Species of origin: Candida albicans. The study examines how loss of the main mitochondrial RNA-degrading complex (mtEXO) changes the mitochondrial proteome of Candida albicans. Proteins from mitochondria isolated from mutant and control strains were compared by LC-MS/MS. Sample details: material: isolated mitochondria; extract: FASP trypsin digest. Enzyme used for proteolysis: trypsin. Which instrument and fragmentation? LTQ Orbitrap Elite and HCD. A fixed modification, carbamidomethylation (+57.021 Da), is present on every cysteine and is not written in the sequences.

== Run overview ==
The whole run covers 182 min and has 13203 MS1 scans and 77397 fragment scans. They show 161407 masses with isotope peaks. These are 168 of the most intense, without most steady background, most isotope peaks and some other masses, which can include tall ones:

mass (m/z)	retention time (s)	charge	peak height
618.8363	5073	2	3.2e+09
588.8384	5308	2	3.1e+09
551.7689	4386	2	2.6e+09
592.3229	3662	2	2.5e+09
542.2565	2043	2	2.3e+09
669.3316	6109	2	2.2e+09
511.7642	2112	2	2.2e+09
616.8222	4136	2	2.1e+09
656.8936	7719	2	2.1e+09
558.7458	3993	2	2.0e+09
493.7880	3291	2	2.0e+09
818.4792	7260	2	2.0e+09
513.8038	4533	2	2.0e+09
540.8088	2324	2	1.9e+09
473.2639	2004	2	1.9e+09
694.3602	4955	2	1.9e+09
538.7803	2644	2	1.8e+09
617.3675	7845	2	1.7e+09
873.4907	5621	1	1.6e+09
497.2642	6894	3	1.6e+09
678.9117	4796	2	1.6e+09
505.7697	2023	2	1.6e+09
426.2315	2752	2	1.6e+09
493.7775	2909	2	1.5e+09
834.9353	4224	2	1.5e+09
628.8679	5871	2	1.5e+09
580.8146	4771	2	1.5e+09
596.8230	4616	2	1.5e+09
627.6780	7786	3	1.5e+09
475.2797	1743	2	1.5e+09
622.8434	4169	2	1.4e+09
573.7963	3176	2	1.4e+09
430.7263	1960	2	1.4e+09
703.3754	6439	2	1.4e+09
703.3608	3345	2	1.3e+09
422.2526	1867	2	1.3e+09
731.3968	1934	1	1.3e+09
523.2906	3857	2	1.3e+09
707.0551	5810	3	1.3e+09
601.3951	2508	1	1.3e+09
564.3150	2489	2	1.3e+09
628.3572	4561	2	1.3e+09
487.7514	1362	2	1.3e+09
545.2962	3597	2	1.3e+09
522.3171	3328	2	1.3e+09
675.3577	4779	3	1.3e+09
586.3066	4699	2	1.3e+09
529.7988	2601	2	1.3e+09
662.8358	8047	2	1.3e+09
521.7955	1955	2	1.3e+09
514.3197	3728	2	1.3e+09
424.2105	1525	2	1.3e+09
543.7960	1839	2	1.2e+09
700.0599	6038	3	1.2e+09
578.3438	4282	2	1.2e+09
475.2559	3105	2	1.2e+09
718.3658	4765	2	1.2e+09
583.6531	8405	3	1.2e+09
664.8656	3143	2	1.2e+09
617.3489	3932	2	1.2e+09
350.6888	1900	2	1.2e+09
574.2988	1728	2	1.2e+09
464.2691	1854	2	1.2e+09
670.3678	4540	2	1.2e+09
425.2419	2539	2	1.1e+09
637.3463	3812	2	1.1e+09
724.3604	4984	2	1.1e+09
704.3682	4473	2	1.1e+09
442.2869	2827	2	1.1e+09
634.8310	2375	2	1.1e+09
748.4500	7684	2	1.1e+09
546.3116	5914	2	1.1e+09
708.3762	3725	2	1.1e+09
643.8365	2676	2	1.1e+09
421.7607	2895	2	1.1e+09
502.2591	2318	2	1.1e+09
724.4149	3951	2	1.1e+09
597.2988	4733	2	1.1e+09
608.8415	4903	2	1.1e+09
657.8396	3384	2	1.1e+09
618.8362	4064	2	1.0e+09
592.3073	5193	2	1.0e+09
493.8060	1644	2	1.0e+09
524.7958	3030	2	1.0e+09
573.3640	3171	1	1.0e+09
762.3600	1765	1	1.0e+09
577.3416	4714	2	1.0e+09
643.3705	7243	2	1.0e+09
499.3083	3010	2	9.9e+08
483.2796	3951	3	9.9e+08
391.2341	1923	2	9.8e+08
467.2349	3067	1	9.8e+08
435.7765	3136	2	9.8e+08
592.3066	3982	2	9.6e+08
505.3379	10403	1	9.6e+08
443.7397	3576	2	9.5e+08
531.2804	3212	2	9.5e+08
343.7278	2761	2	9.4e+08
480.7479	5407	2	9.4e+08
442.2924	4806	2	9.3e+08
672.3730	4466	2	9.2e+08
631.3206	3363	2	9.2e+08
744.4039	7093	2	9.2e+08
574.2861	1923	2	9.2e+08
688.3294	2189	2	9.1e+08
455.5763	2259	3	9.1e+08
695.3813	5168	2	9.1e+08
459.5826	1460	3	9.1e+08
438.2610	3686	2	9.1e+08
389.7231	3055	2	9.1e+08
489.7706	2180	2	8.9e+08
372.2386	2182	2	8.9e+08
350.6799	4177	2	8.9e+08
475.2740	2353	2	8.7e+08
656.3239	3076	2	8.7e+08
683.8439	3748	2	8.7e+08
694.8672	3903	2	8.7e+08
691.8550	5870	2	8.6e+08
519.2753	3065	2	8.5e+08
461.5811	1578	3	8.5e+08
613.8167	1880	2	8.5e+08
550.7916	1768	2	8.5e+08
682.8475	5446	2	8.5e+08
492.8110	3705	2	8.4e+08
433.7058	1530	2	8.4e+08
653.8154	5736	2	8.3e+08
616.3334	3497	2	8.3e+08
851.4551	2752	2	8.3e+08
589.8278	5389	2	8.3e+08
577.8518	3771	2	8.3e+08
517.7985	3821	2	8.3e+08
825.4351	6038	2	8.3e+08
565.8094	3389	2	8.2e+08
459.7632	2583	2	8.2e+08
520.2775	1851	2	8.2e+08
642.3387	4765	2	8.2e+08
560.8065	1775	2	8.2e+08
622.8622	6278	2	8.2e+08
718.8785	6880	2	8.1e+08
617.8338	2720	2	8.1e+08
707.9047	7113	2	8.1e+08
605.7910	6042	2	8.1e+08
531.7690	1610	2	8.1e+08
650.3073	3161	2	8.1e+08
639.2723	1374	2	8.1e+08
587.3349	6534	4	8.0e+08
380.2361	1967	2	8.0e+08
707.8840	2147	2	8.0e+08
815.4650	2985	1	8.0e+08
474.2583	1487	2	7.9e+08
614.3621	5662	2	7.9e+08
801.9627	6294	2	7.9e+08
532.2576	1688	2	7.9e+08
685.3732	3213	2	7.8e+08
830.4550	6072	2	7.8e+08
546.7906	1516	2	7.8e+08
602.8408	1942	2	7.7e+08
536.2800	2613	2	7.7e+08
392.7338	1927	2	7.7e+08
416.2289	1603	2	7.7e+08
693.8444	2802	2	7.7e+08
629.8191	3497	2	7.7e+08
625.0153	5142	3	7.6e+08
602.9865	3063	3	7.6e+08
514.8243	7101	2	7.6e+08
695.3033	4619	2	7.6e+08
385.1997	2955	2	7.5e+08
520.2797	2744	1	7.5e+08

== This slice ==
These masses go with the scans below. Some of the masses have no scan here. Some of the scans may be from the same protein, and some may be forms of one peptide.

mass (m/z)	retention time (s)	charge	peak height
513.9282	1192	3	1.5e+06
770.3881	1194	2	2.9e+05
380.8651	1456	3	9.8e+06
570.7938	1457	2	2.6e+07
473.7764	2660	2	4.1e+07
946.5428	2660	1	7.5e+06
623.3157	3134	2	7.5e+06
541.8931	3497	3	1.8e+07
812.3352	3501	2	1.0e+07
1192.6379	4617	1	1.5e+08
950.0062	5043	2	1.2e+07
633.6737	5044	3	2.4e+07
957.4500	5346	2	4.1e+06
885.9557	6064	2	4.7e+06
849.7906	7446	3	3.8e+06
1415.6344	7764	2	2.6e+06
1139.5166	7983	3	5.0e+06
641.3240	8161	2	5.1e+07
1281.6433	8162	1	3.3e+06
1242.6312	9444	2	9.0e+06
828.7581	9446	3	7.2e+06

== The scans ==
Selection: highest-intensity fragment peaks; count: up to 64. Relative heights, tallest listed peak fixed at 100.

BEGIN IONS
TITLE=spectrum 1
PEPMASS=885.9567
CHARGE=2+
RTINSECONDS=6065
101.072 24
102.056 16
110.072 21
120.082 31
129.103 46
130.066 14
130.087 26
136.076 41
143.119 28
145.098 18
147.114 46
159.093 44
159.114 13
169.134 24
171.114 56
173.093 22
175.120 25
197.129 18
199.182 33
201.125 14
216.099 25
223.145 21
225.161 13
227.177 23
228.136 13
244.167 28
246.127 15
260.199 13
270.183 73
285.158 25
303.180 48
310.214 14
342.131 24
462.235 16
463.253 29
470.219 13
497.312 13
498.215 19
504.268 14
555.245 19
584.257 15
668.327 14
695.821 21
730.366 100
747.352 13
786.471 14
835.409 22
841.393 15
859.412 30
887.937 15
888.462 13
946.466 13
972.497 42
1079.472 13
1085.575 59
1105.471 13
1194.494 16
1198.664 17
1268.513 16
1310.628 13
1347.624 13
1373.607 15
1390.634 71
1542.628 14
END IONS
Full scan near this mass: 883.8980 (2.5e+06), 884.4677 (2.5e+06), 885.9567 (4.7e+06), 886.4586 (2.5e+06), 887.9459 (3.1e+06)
Fragment assignments: 147.114 y1, 504.268 y4, 730.366 y6, 859.412 y7, 972.497 y8, 1085.575 y9, 1198.664 y10, 171.114 b2, 129.103 y1-H2O, 130.087 y1-NH3, 841.393 y7-H2O, 555.245 b6-H2O, 668.327 b7-H2O, 143.119 a2, 342.131 int. PED, 584.257 int. PEDIE, 102.056 imm(E)
Interpretation: VAEDGTILLEPEDIEK
ID confidence: firm, 98%
Protein: Translation initiation factor eIF4G (TIF4631, A0A1D8PI73)

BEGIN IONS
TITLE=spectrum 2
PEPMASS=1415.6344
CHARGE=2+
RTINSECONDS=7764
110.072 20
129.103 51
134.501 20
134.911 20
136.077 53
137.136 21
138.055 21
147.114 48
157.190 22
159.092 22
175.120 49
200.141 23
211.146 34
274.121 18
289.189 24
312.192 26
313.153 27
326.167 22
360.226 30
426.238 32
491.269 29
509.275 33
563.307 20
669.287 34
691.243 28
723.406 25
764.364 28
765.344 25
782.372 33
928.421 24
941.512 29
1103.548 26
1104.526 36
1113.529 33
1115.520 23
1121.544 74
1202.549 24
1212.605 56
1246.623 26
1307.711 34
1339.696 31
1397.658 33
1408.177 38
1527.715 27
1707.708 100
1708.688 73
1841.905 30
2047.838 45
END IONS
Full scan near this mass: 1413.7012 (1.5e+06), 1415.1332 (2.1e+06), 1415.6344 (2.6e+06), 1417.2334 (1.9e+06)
Fragment assignments: 147.114 y1, 289.189 y3, 360.226 y4, 491.269 y5, 1707.708 y15, 211.146 b2, 312.192 b3, 426.238 b4, 782.372 b8, 1121.544 b11, 129.103 y1-H2O, 200.141 y2-H2O, 764.364 b8-H2O, 765.344 b8-NH3, 1103.548 b11-H2O, 1104.526 b11-NH3, 274.121 int. AMA, 313.153 int. PTN, 691.243 int. PEMMSD, 136.077 imm(Y)
Interpretation: LPTNPDGSPLEPEMMSDEYYAMAAAK via the M+2 peak
ID confidence: good, 90%
Protein: Translation initiation factor eIF4G (TIF4631, A0A1D8PI73)

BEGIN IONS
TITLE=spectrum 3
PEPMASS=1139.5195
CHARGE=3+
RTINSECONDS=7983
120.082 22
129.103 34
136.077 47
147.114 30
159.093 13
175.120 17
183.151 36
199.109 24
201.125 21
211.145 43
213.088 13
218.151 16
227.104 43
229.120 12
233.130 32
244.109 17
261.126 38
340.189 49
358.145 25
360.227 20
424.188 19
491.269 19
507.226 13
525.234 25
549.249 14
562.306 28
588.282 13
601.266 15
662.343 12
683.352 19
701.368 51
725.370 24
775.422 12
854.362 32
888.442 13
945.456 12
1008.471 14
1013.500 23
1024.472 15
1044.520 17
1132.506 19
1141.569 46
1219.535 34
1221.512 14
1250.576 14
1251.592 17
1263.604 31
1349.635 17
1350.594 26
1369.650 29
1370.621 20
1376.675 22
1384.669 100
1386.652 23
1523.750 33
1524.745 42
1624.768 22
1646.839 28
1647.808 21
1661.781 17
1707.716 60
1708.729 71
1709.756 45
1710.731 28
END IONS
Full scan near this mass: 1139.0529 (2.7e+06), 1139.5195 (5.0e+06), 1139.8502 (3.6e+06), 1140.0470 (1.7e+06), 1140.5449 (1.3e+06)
Fragment assignments: 147.114 y1, 218.151 y2, 360.227 y4, 491.269 y5, 562.306 y6, 725.370 y7, 888.442 y8, 1132.506 y10, 1219.535 y11, 1707.716 y15, 854.362 y15 2+, 244.109 b2, 588.282 b5, 701.368 b6, 1369.650 b13, 129.103 y1-H2O, 201.125 y2-NH3, 601.266 y11-H2O 2+, 683.352 b6-H2O, 1024.472 b19-H2O 2+, 340.189 int. PLE, 358.145 int. PEM, 525.234 int. PTNPD, 136.077 imm(Y), 159.093 imm(W), 1708.729 y15 M+1
Interpretation: GWTDKLPTNPDGSPLEPEMMSDEYYAMAAAK via the M+1 peak
ID confidence: firm, 99%
Protein: Translation initiation factor eIF4G (TIF4631, A0A1D8PI73)

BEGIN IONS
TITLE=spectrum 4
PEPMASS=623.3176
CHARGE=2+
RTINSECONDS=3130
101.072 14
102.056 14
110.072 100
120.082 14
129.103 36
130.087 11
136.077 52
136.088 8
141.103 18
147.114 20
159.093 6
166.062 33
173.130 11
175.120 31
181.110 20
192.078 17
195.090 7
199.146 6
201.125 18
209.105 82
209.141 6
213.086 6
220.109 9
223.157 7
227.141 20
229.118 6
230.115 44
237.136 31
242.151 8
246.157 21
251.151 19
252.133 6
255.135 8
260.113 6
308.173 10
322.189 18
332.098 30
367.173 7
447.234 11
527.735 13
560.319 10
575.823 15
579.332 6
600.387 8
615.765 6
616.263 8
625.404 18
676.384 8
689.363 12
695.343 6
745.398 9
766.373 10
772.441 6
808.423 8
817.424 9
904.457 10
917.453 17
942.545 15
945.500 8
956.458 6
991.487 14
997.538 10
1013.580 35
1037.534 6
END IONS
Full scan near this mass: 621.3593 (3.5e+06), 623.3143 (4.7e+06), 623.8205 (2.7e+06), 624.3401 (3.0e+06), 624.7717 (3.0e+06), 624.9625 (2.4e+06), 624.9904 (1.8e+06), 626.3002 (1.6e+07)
Fragment assignments: 230.115 y2, 367.173 y3, 1037.534 y9, 209.105 b2, 322.189 b3, 766.373 b7, 213.086 y2-NH3, 181.110 a2, 102.056 imm(E), 110.072 imm(H)
Interpretation: AHLESLDIHPN
ID confidence: firm, 99%
Protein: Translation initiation factor eIF4G (TIF4631, A0A1D8PI73)

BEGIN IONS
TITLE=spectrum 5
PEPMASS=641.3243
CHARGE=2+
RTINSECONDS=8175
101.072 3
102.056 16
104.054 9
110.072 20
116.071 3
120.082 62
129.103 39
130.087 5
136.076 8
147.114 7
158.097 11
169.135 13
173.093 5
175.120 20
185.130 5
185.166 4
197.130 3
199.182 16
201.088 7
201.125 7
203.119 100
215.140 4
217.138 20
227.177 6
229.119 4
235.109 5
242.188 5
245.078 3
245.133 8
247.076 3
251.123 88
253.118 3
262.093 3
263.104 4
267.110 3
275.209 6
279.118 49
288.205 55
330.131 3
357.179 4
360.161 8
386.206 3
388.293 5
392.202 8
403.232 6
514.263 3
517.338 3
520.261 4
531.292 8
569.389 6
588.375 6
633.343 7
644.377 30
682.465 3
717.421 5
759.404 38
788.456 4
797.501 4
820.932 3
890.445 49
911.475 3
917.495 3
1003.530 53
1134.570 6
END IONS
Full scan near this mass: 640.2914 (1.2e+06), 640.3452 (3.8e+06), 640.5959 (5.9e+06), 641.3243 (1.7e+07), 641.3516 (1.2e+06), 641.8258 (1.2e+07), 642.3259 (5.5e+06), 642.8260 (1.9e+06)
Fragment assignments: 175.120 y1, 288.205 y2, 403.232 y3, 531.292 y4, 644.377 y5, 759.404 y6, 890.445 y7, 1003.530 y8, 1134.570 y9, 279.118 b2, 392.202 b3, 386.206 y3-NH3, 514.263 y4-NH3, 251.123 a2, 201.125 int. DL-CO, 217.138 int. ML-CO, 229.119 int. DL, 245.133 int. ML, 247.076 int. MD, 357.179 int. DLQ, 360.161 int. LMD, 101.072 imm(Q), 104.054 imm(M), 120.082 imm(F)
Interpretation: FMLMDLQDLR
ID confidence: firm, 99%
Protein: Translation initiation factor eIF4G (TIF4631, A0A1D8PI73)

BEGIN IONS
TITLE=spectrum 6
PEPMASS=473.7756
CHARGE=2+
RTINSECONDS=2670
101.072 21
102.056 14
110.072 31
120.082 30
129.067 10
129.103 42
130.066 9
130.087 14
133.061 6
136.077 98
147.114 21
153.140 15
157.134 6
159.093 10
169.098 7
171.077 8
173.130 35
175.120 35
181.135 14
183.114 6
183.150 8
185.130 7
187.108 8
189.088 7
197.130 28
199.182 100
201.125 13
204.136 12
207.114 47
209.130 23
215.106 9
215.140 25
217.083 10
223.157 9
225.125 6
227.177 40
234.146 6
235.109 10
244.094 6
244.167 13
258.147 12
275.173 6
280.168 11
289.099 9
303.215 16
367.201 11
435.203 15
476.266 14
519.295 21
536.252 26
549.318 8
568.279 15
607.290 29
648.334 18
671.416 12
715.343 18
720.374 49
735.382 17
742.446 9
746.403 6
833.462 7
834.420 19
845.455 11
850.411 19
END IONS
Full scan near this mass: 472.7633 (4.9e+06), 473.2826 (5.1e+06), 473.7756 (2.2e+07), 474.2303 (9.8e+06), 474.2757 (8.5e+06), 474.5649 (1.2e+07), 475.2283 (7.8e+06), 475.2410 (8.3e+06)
Fragment assignments: 147.114 y1, 275.173 y2, 435.203 y3, 536.252 y4, 607.290 y5, 720.374 y6, 833.462 y7, 227.177 b2, 129.103 y1-H2O, 130.087 y1-NH3, 258.147 y2-NH3, 199.182 a2, 101.072 imm(Q)
Interpretation: LLLATCQK
ID confidence: firm, 99%
Protein: Translation initiation factor eIF4G (TIF4631, A0A1D8PI73)

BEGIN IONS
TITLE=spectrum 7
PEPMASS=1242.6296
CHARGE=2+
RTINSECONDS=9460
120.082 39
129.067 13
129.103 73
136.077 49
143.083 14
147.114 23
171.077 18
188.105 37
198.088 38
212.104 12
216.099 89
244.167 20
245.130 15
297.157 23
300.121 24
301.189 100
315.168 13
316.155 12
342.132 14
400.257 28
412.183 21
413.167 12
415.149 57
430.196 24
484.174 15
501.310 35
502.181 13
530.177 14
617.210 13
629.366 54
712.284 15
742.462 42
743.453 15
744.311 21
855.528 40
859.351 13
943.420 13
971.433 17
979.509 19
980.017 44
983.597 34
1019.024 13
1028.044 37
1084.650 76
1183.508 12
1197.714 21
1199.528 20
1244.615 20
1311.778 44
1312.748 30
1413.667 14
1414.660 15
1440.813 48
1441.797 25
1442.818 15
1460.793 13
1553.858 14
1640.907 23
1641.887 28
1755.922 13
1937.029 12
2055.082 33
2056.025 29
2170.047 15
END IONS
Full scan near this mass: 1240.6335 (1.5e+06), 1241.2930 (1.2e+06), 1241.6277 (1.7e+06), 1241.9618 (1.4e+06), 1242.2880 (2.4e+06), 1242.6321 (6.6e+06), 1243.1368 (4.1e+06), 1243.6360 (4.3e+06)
Fragment assignments: 147.114 y1, 244.167 y2, 301.189 y3, 400.257 y4, 501.310 y5, 629.366 y6, 742.462 y7, 855.528 y8, 983.597 y9, 1084.650 y10, 1197.714 y11, 1311.778 y12, 1440.813 y13, 1640.907 y15, 1755.922 y16, 979.509 y18 2+, 2055.082 y19, 1028.044 y19 2+, 216.099 b2, 315.168 b3, 430.196 b4, 129.103 y1-H2O, 1019.024 y19-H2O 2+, 198.088 b2-H2O, 297.157 b3-H2O, 412.183 b4-H2O, 413.167 b4-NH3, 712.284 b7-NH3, 188.105 a2, 300.121 int. DPS, 316.155 int. TVD, 415.149 int. DPSD, 502.181 int. PSDDS, 980.017 y18 2+ M+1
Interpretation: NTVDPSDDSLENLTQLIQTVGPK
ID confidence: firm, 99%
Protein: Translation initiation factor eIF4G (TIF4631, A0A1D8PI73)

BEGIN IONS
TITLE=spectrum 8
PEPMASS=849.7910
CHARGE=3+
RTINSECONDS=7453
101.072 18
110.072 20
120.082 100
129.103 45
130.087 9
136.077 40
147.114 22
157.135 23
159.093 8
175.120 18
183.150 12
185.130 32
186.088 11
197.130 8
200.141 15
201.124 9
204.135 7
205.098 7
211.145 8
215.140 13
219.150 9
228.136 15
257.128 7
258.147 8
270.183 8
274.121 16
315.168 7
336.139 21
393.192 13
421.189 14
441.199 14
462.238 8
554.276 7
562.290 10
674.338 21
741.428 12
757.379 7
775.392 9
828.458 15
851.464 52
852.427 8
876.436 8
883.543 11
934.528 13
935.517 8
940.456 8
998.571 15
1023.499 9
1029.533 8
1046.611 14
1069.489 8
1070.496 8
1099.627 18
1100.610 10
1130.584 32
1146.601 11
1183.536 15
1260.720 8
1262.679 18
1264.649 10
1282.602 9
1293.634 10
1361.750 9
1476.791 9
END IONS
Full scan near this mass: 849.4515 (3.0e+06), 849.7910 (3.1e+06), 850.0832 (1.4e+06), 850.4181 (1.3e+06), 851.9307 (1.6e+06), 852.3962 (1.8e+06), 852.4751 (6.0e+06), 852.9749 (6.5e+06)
Fragment assignments: 147.114 y1, 562.290 y6, 1130.584 y11, 1293.634 y12, 185.130 b2, 129.103 y1-H2O, 130.087 y1-NH3, 934.528 b9-H2O, 157.135 a2, 101.072 imm(Q), 136.077 imm(Y)
Interpretation: IATPIDDILATKYPETIQGVDGSK via the M+2 peak
ID confidence: tentative, 60%
Protein: Translation initiation factor eIF4G (TIF4631, A0A1D8PI73), if the peptide is right

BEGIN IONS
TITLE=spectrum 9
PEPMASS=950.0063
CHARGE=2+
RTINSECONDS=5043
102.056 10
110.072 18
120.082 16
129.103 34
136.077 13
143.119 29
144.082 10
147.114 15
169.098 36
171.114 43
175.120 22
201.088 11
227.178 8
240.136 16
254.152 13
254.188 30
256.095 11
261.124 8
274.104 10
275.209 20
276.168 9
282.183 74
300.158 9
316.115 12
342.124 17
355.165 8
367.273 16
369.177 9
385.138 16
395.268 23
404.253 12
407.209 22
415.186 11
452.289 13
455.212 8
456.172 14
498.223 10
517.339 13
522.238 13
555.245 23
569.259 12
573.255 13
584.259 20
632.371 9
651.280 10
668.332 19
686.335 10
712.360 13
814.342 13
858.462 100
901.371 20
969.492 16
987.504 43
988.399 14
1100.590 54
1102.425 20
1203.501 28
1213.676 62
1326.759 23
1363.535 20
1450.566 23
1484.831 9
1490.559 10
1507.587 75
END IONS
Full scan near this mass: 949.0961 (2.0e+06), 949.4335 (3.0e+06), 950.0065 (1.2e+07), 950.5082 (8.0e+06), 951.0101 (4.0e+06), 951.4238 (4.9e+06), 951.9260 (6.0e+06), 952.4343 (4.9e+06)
Compared with scan 1, the neutral mass is about 128.10 Da heavier. Recurring here: scan 1's b2 and y1. Shifted by that mass: that scan's y4 to 632.371 (y5 here), y6 to 858.462 (y7 here), y7 to 987.504 (y8 here), y8 to 1100.590 (y9 here), y9 to 1213.676 (y10 here).
Fragment assignments: 147.114 y1, 275.209 y2, 404.253 y3, 517.339 y4, 632.371 y5, 858.462 y7, 987.504 y8, 1100.590 y9, 1213.676 y10, 1326.759 y11, 1484.831 y13, 171.114 b2, 300.158 b3, 415.186 b4, 573.255 b6, 686.335 b7, 129.103 y1-H2O, 969.492 y8-H2O, 555.245 b6-H2O, 668.332 b7-H2O, 143.119 a2, 256.095 int. DGT-H2O, 274.104 int. DGT, 316.115 int. AED, 584.259 int. PEDIE, 712.360 int. PEDIEK, 102.056 imm(E)
Interpretation: VAEDGTILLEPEDIEKK
ID confidence: firm, 99%
Protein: Translation initiation factor eIF4G (TIF4631, A0A1D8PI73)

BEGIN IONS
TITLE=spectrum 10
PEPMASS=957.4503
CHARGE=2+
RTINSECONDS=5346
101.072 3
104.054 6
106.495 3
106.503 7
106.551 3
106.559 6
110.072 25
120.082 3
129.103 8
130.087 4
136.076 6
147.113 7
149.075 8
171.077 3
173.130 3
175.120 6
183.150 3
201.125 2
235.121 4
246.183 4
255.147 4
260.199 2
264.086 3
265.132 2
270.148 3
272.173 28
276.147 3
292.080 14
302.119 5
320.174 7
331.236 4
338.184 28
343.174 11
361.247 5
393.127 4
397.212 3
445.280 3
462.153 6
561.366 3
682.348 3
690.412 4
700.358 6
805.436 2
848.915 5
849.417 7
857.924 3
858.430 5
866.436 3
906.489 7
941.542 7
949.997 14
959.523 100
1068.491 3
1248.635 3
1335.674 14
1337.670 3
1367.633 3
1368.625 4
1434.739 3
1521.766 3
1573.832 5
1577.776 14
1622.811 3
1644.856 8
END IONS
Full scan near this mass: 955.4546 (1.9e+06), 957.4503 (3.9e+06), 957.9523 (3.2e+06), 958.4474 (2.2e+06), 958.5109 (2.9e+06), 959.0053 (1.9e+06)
Fragment assignments: 147.113 y1, 260.199 y2, 361.247 y3, 561.366 y5, 690.412 y6, 805.436 y7, 906.489 y8, 1248.635 y11, 1335.674 y12, 1434.739 y13, 1521.766 y14, 1622.811 y15, 292.080 b2, 393.127 b3, 129.103 y1-H2O, 130.087 y1-NH3, 462.153 b4-H2O, 264.086 a2, 104.054 imm(M)
Interpretation: MCTSVSNDITDESITLK
ID confidence: firm, 99%
Protein: Translation initiation factor eIF4G (TIF4631, A0A1D8PI73)

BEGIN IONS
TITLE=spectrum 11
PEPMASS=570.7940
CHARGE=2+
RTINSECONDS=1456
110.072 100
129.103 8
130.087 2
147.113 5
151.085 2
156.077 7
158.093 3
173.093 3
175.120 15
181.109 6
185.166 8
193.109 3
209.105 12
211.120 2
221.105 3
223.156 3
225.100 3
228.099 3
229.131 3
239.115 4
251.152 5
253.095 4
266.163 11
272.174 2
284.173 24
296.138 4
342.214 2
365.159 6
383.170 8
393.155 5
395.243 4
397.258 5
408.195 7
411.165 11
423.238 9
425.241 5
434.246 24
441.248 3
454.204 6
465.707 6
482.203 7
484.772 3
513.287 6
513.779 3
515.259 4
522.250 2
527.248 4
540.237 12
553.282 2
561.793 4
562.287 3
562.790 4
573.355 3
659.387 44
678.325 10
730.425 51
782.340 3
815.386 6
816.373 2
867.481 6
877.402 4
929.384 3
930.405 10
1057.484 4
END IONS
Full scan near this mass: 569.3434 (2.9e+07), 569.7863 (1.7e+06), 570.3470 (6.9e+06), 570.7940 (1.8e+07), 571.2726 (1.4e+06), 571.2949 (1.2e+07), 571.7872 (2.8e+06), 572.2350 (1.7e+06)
Fragment assignments: 175.120 y1, 659.387 y7, 730.425 y8, 867.481 y9, 434.246 y9 2+, 484.772 y10 2+, 513.287 y11 2+, 411.165 b4, 482.203 b5, 782.340 b9, 158.093 y1-NH3, 229.131 y2-NH3, 342.214 y3-NH3, 425.241 y9-H2O 2+, 393.155 b4-H2O, 383.170 a4, 454.204 a5, 561.793 precursor-H2O 2+, 562.287 precursor-NH3 2+, 181.109 int. HA-CO, 209.105 int. HA, 211.120 int. TH-CO, 221.105 int. TH-H2O, 239.115 int. TH, 296.138 int. GTH, 110.072 imm(H)
Interpretation: DGTHASGGVLAR
ID confidence: firm, 99%
Protein: Translation initiation factor eIF4G (TIF4631, A0A1D8PI73)

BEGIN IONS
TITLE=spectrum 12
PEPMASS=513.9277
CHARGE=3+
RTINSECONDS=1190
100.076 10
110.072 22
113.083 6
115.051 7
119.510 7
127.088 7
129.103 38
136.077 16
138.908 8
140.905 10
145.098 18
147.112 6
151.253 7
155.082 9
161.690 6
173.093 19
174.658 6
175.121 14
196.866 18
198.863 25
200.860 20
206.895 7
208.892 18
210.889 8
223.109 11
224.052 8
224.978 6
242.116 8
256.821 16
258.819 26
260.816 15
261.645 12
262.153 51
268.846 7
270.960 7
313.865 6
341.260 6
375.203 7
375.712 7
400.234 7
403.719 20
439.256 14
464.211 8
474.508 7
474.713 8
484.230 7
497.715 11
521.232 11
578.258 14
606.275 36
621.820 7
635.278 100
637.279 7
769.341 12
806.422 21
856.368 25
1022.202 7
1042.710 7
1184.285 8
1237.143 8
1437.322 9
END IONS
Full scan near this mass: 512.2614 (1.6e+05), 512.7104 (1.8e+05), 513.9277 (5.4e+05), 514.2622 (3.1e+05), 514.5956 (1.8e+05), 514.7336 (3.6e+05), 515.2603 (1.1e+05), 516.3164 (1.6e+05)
Fragment assignments: 175.121 y1, 262.153 y2, 464.211 y4, 521.232 y5, 578.258 y6, 635.278 y7, 261.645 b4 2+, 375.203 b7 2+, 806.422 b8, 403.719 b8 2+, 110.072 imm(H)
Interpretation: KQHQLGGGVGGGSDSR
ID confidence: firm, 99%
Protein: Translation initiation factor eIF4G (TIF4631, A0A1D8PI73)

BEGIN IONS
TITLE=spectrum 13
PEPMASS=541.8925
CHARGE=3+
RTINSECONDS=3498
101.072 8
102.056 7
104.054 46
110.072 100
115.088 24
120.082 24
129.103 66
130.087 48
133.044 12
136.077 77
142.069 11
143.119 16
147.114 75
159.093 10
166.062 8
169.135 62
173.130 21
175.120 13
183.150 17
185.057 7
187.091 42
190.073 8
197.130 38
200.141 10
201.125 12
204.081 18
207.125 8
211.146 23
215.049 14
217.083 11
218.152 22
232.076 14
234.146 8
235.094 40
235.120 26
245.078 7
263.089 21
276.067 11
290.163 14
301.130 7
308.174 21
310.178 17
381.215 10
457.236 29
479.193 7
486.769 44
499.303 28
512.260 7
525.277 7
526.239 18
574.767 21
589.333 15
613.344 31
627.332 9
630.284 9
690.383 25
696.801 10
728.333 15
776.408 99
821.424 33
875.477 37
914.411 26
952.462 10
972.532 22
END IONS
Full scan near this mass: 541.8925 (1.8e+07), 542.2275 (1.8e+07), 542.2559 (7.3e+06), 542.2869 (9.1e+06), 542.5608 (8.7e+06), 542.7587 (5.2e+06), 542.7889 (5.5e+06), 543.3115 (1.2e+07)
Fragment assignments: 147.114 y1, 218.152 y2, 381.215 y3, 512.260 y4, 728.333 y6, 914.411 y7, 526.239 y8 2+, 574.767 y9 2+, 696.801 y11 2+, 232.076 b2, 129.103 y1-H2O, 130.087 y1-NH3, 200.141 y2-H2O, 201.125 y2-NH3, 630.284 y10-H2O 2+, 204.081 a2, 479.193 int. DEPH, 102.056 imm(E), 104.054 imm(M), 110.072 imm(H), 133.044 imm(C(cam)), 136.077 imm(Y), 159.093 imm(W)
Interpretation: ACDEPHWSEMYAK
ID confidence: firm, 99%
Protein: Translation initiation factor eIF4G (TIF4631, A0A1D8PI73)
Likely also present: MMMTSGQAVK (2+, m/z 542.26): 263.089 b2, 589.333 y6, 690.383 y7, 821.424 y8, 952.462 y9

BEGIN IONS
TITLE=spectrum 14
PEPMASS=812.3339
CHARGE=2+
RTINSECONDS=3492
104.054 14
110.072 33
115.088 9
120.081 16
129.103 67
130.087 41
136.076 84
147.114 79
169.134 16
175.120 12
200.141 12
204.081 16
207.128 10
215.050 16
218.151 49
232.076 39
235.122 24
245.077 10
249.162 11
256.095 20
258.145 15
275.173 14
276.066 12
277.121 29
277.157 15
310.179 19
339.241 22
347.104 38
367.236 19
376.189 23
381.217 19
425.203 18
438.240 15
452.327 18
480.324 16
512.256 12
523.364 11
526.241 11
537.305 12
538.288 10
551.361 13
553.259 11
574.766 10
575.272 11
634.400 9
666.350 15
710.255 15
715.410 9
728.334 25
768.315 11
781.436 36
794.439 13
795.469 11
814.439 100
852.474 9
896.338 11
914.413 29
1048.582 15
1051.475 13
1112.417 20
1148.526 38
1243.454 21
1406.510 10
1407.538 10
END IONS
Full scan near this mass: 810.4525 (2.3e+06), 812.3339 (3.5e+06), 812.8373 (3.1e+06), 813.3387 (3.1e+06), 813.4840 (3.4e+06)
The same neutral mass as scan 13, at another charge and at about the same time. The peaks in common include that scan's y1, y2, y3, y4, y6, y7, y8 2+ and y9 2+.
Fragment assignments: 147.114 y1, 218.151 y2, 381.217 y3, 512.256 y4, 728.334 y6, 914.413 y7, 1051.475 y8, 526.241 y8 2+, 1148.526 y9, 574.766 y9 2+, 232.076 b2, 347.104 b3, 710.255 b6, 896.338 b7, 1112.417 b9, 1243.454 b10, 1406.510 b11, 129.103 y1-H2O, 130.087 y1-NH3, 200.141 y2-H2O, 204.081 a2, 235.122 int. PH, 245.077 int. DE, 276.066 int. CD, 768.315 int. PHWSEM, 104.054 imm(M), 110.072 imm(H), 136.076 imm(Y), 575.272 y9 2+ M+1
Interpretation: ACDEPHWSEMYAK
ID confidence: firm, 99%
Protein: Translation initiation factor eIF4G (TIF4631, A0A1D8PI73)

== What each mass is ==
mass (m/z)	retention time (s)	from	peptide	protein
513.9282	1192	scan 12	KQHQLGGGVGGGSDSR	Translation initiation factor eIF4G (A0A1D8PI73)
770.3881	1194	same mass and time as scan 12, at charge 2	KQHQLGGGVGGGSDSR	Translation initiation factor eIF4G (A0A1D8PI73)
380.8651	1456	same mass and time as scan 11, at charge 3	DGTHASGGVLAR	Translation initiation factor eIF4G (A0A1D8PI73)
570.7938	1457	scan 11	DGTHASGGVLAR	Translation initiation factor eIF4G (A0A1D8PI73)
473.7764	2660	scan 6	LLLATCQK	Translation initiation factor eIF4G (A0A1D8PI73)
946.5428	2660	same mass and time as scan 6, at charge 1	LLLATCQK	Translation initiation factor eIF4G (A0A1D8PI73)
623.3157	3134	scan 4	AHLESLDIHPN	Translation initiation factor eIF4G (A0A1D8PI73)
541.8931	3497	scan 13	ACDEPHWSEMYAK	Translation initiation factor eIF4G (A0A1D8PI73)
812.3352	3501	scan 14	ACDEPHWSEMYAK	Translation initiation factor eIF4G (A0A1D8PI73)
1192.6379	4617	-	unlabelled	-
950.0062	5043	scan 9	VAEDGTILLEPEDIEKK	Translation initiation factor eIF4G (A0A1D8PI73)
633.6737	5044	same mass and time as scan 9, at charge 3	VAEDGTILLEPEDIEKK	Translation initiation factor eIF4G (A0A1D8PI73)
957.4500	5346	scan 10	MCTSVSNDITDESITLK	Translation initiation factor eIF4G (A0A1D8PI73)
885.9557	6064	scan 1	VAEDGTILLEPEDIEK	Translation initiation factor eIF4G (A0A1D8PI73)
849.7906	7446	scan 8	IATPIDDILATKYPETIQGVDGSK via the M+2 peak (uncertain)	Translation initiation factor eIF4G (A0A1D8PI73), if the peptide is right
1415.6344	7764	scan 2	LPTNPDGSPLEPEMMSDEYYAMAAAK via the M+2 peak	Translation initiation factor eIF4G (A0A1D8PI73)
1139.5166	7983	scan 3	GWTDKLPTNPDGSPLEPEMMSDEYYAMAAAK via the M+1 peak	Translation initiation factor eIF4G (A0A1D8PI73)
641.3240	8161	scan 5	FMLMDLQDLR	Translation initiation factor eIF4G (A0A1D8PI73)
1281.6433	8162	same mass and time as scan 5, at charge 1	FMLMDLQDLR	Translation initiation factor eIF4G (A0A1D8PI73)
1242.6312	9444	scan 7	NTVDPSDDSLENLTQLIQTVGPK	Translation initiation factor eIF4G (A0A1D8PI73)
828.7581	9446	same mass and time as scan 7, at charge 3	NTVDPSDDSLENLTQLIQTVGPK	Translation initiation factor eIF4G (A0A1D8PI73)

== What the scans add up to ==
- Scans 1, 2, 3, 4, 5, 6, 7, 9, 10, 11, 12, 13 and 14: 12 peptides of Translation initiation factor eIF4G (TIF4631, A0A1D8PI73). These scans cover residues 543-553, 693-709, 756-768, 773-801, 803-810, 815-845, 879-901, 934-943 and 983-998 of its 1084 residues. Scan 8 may belong here too.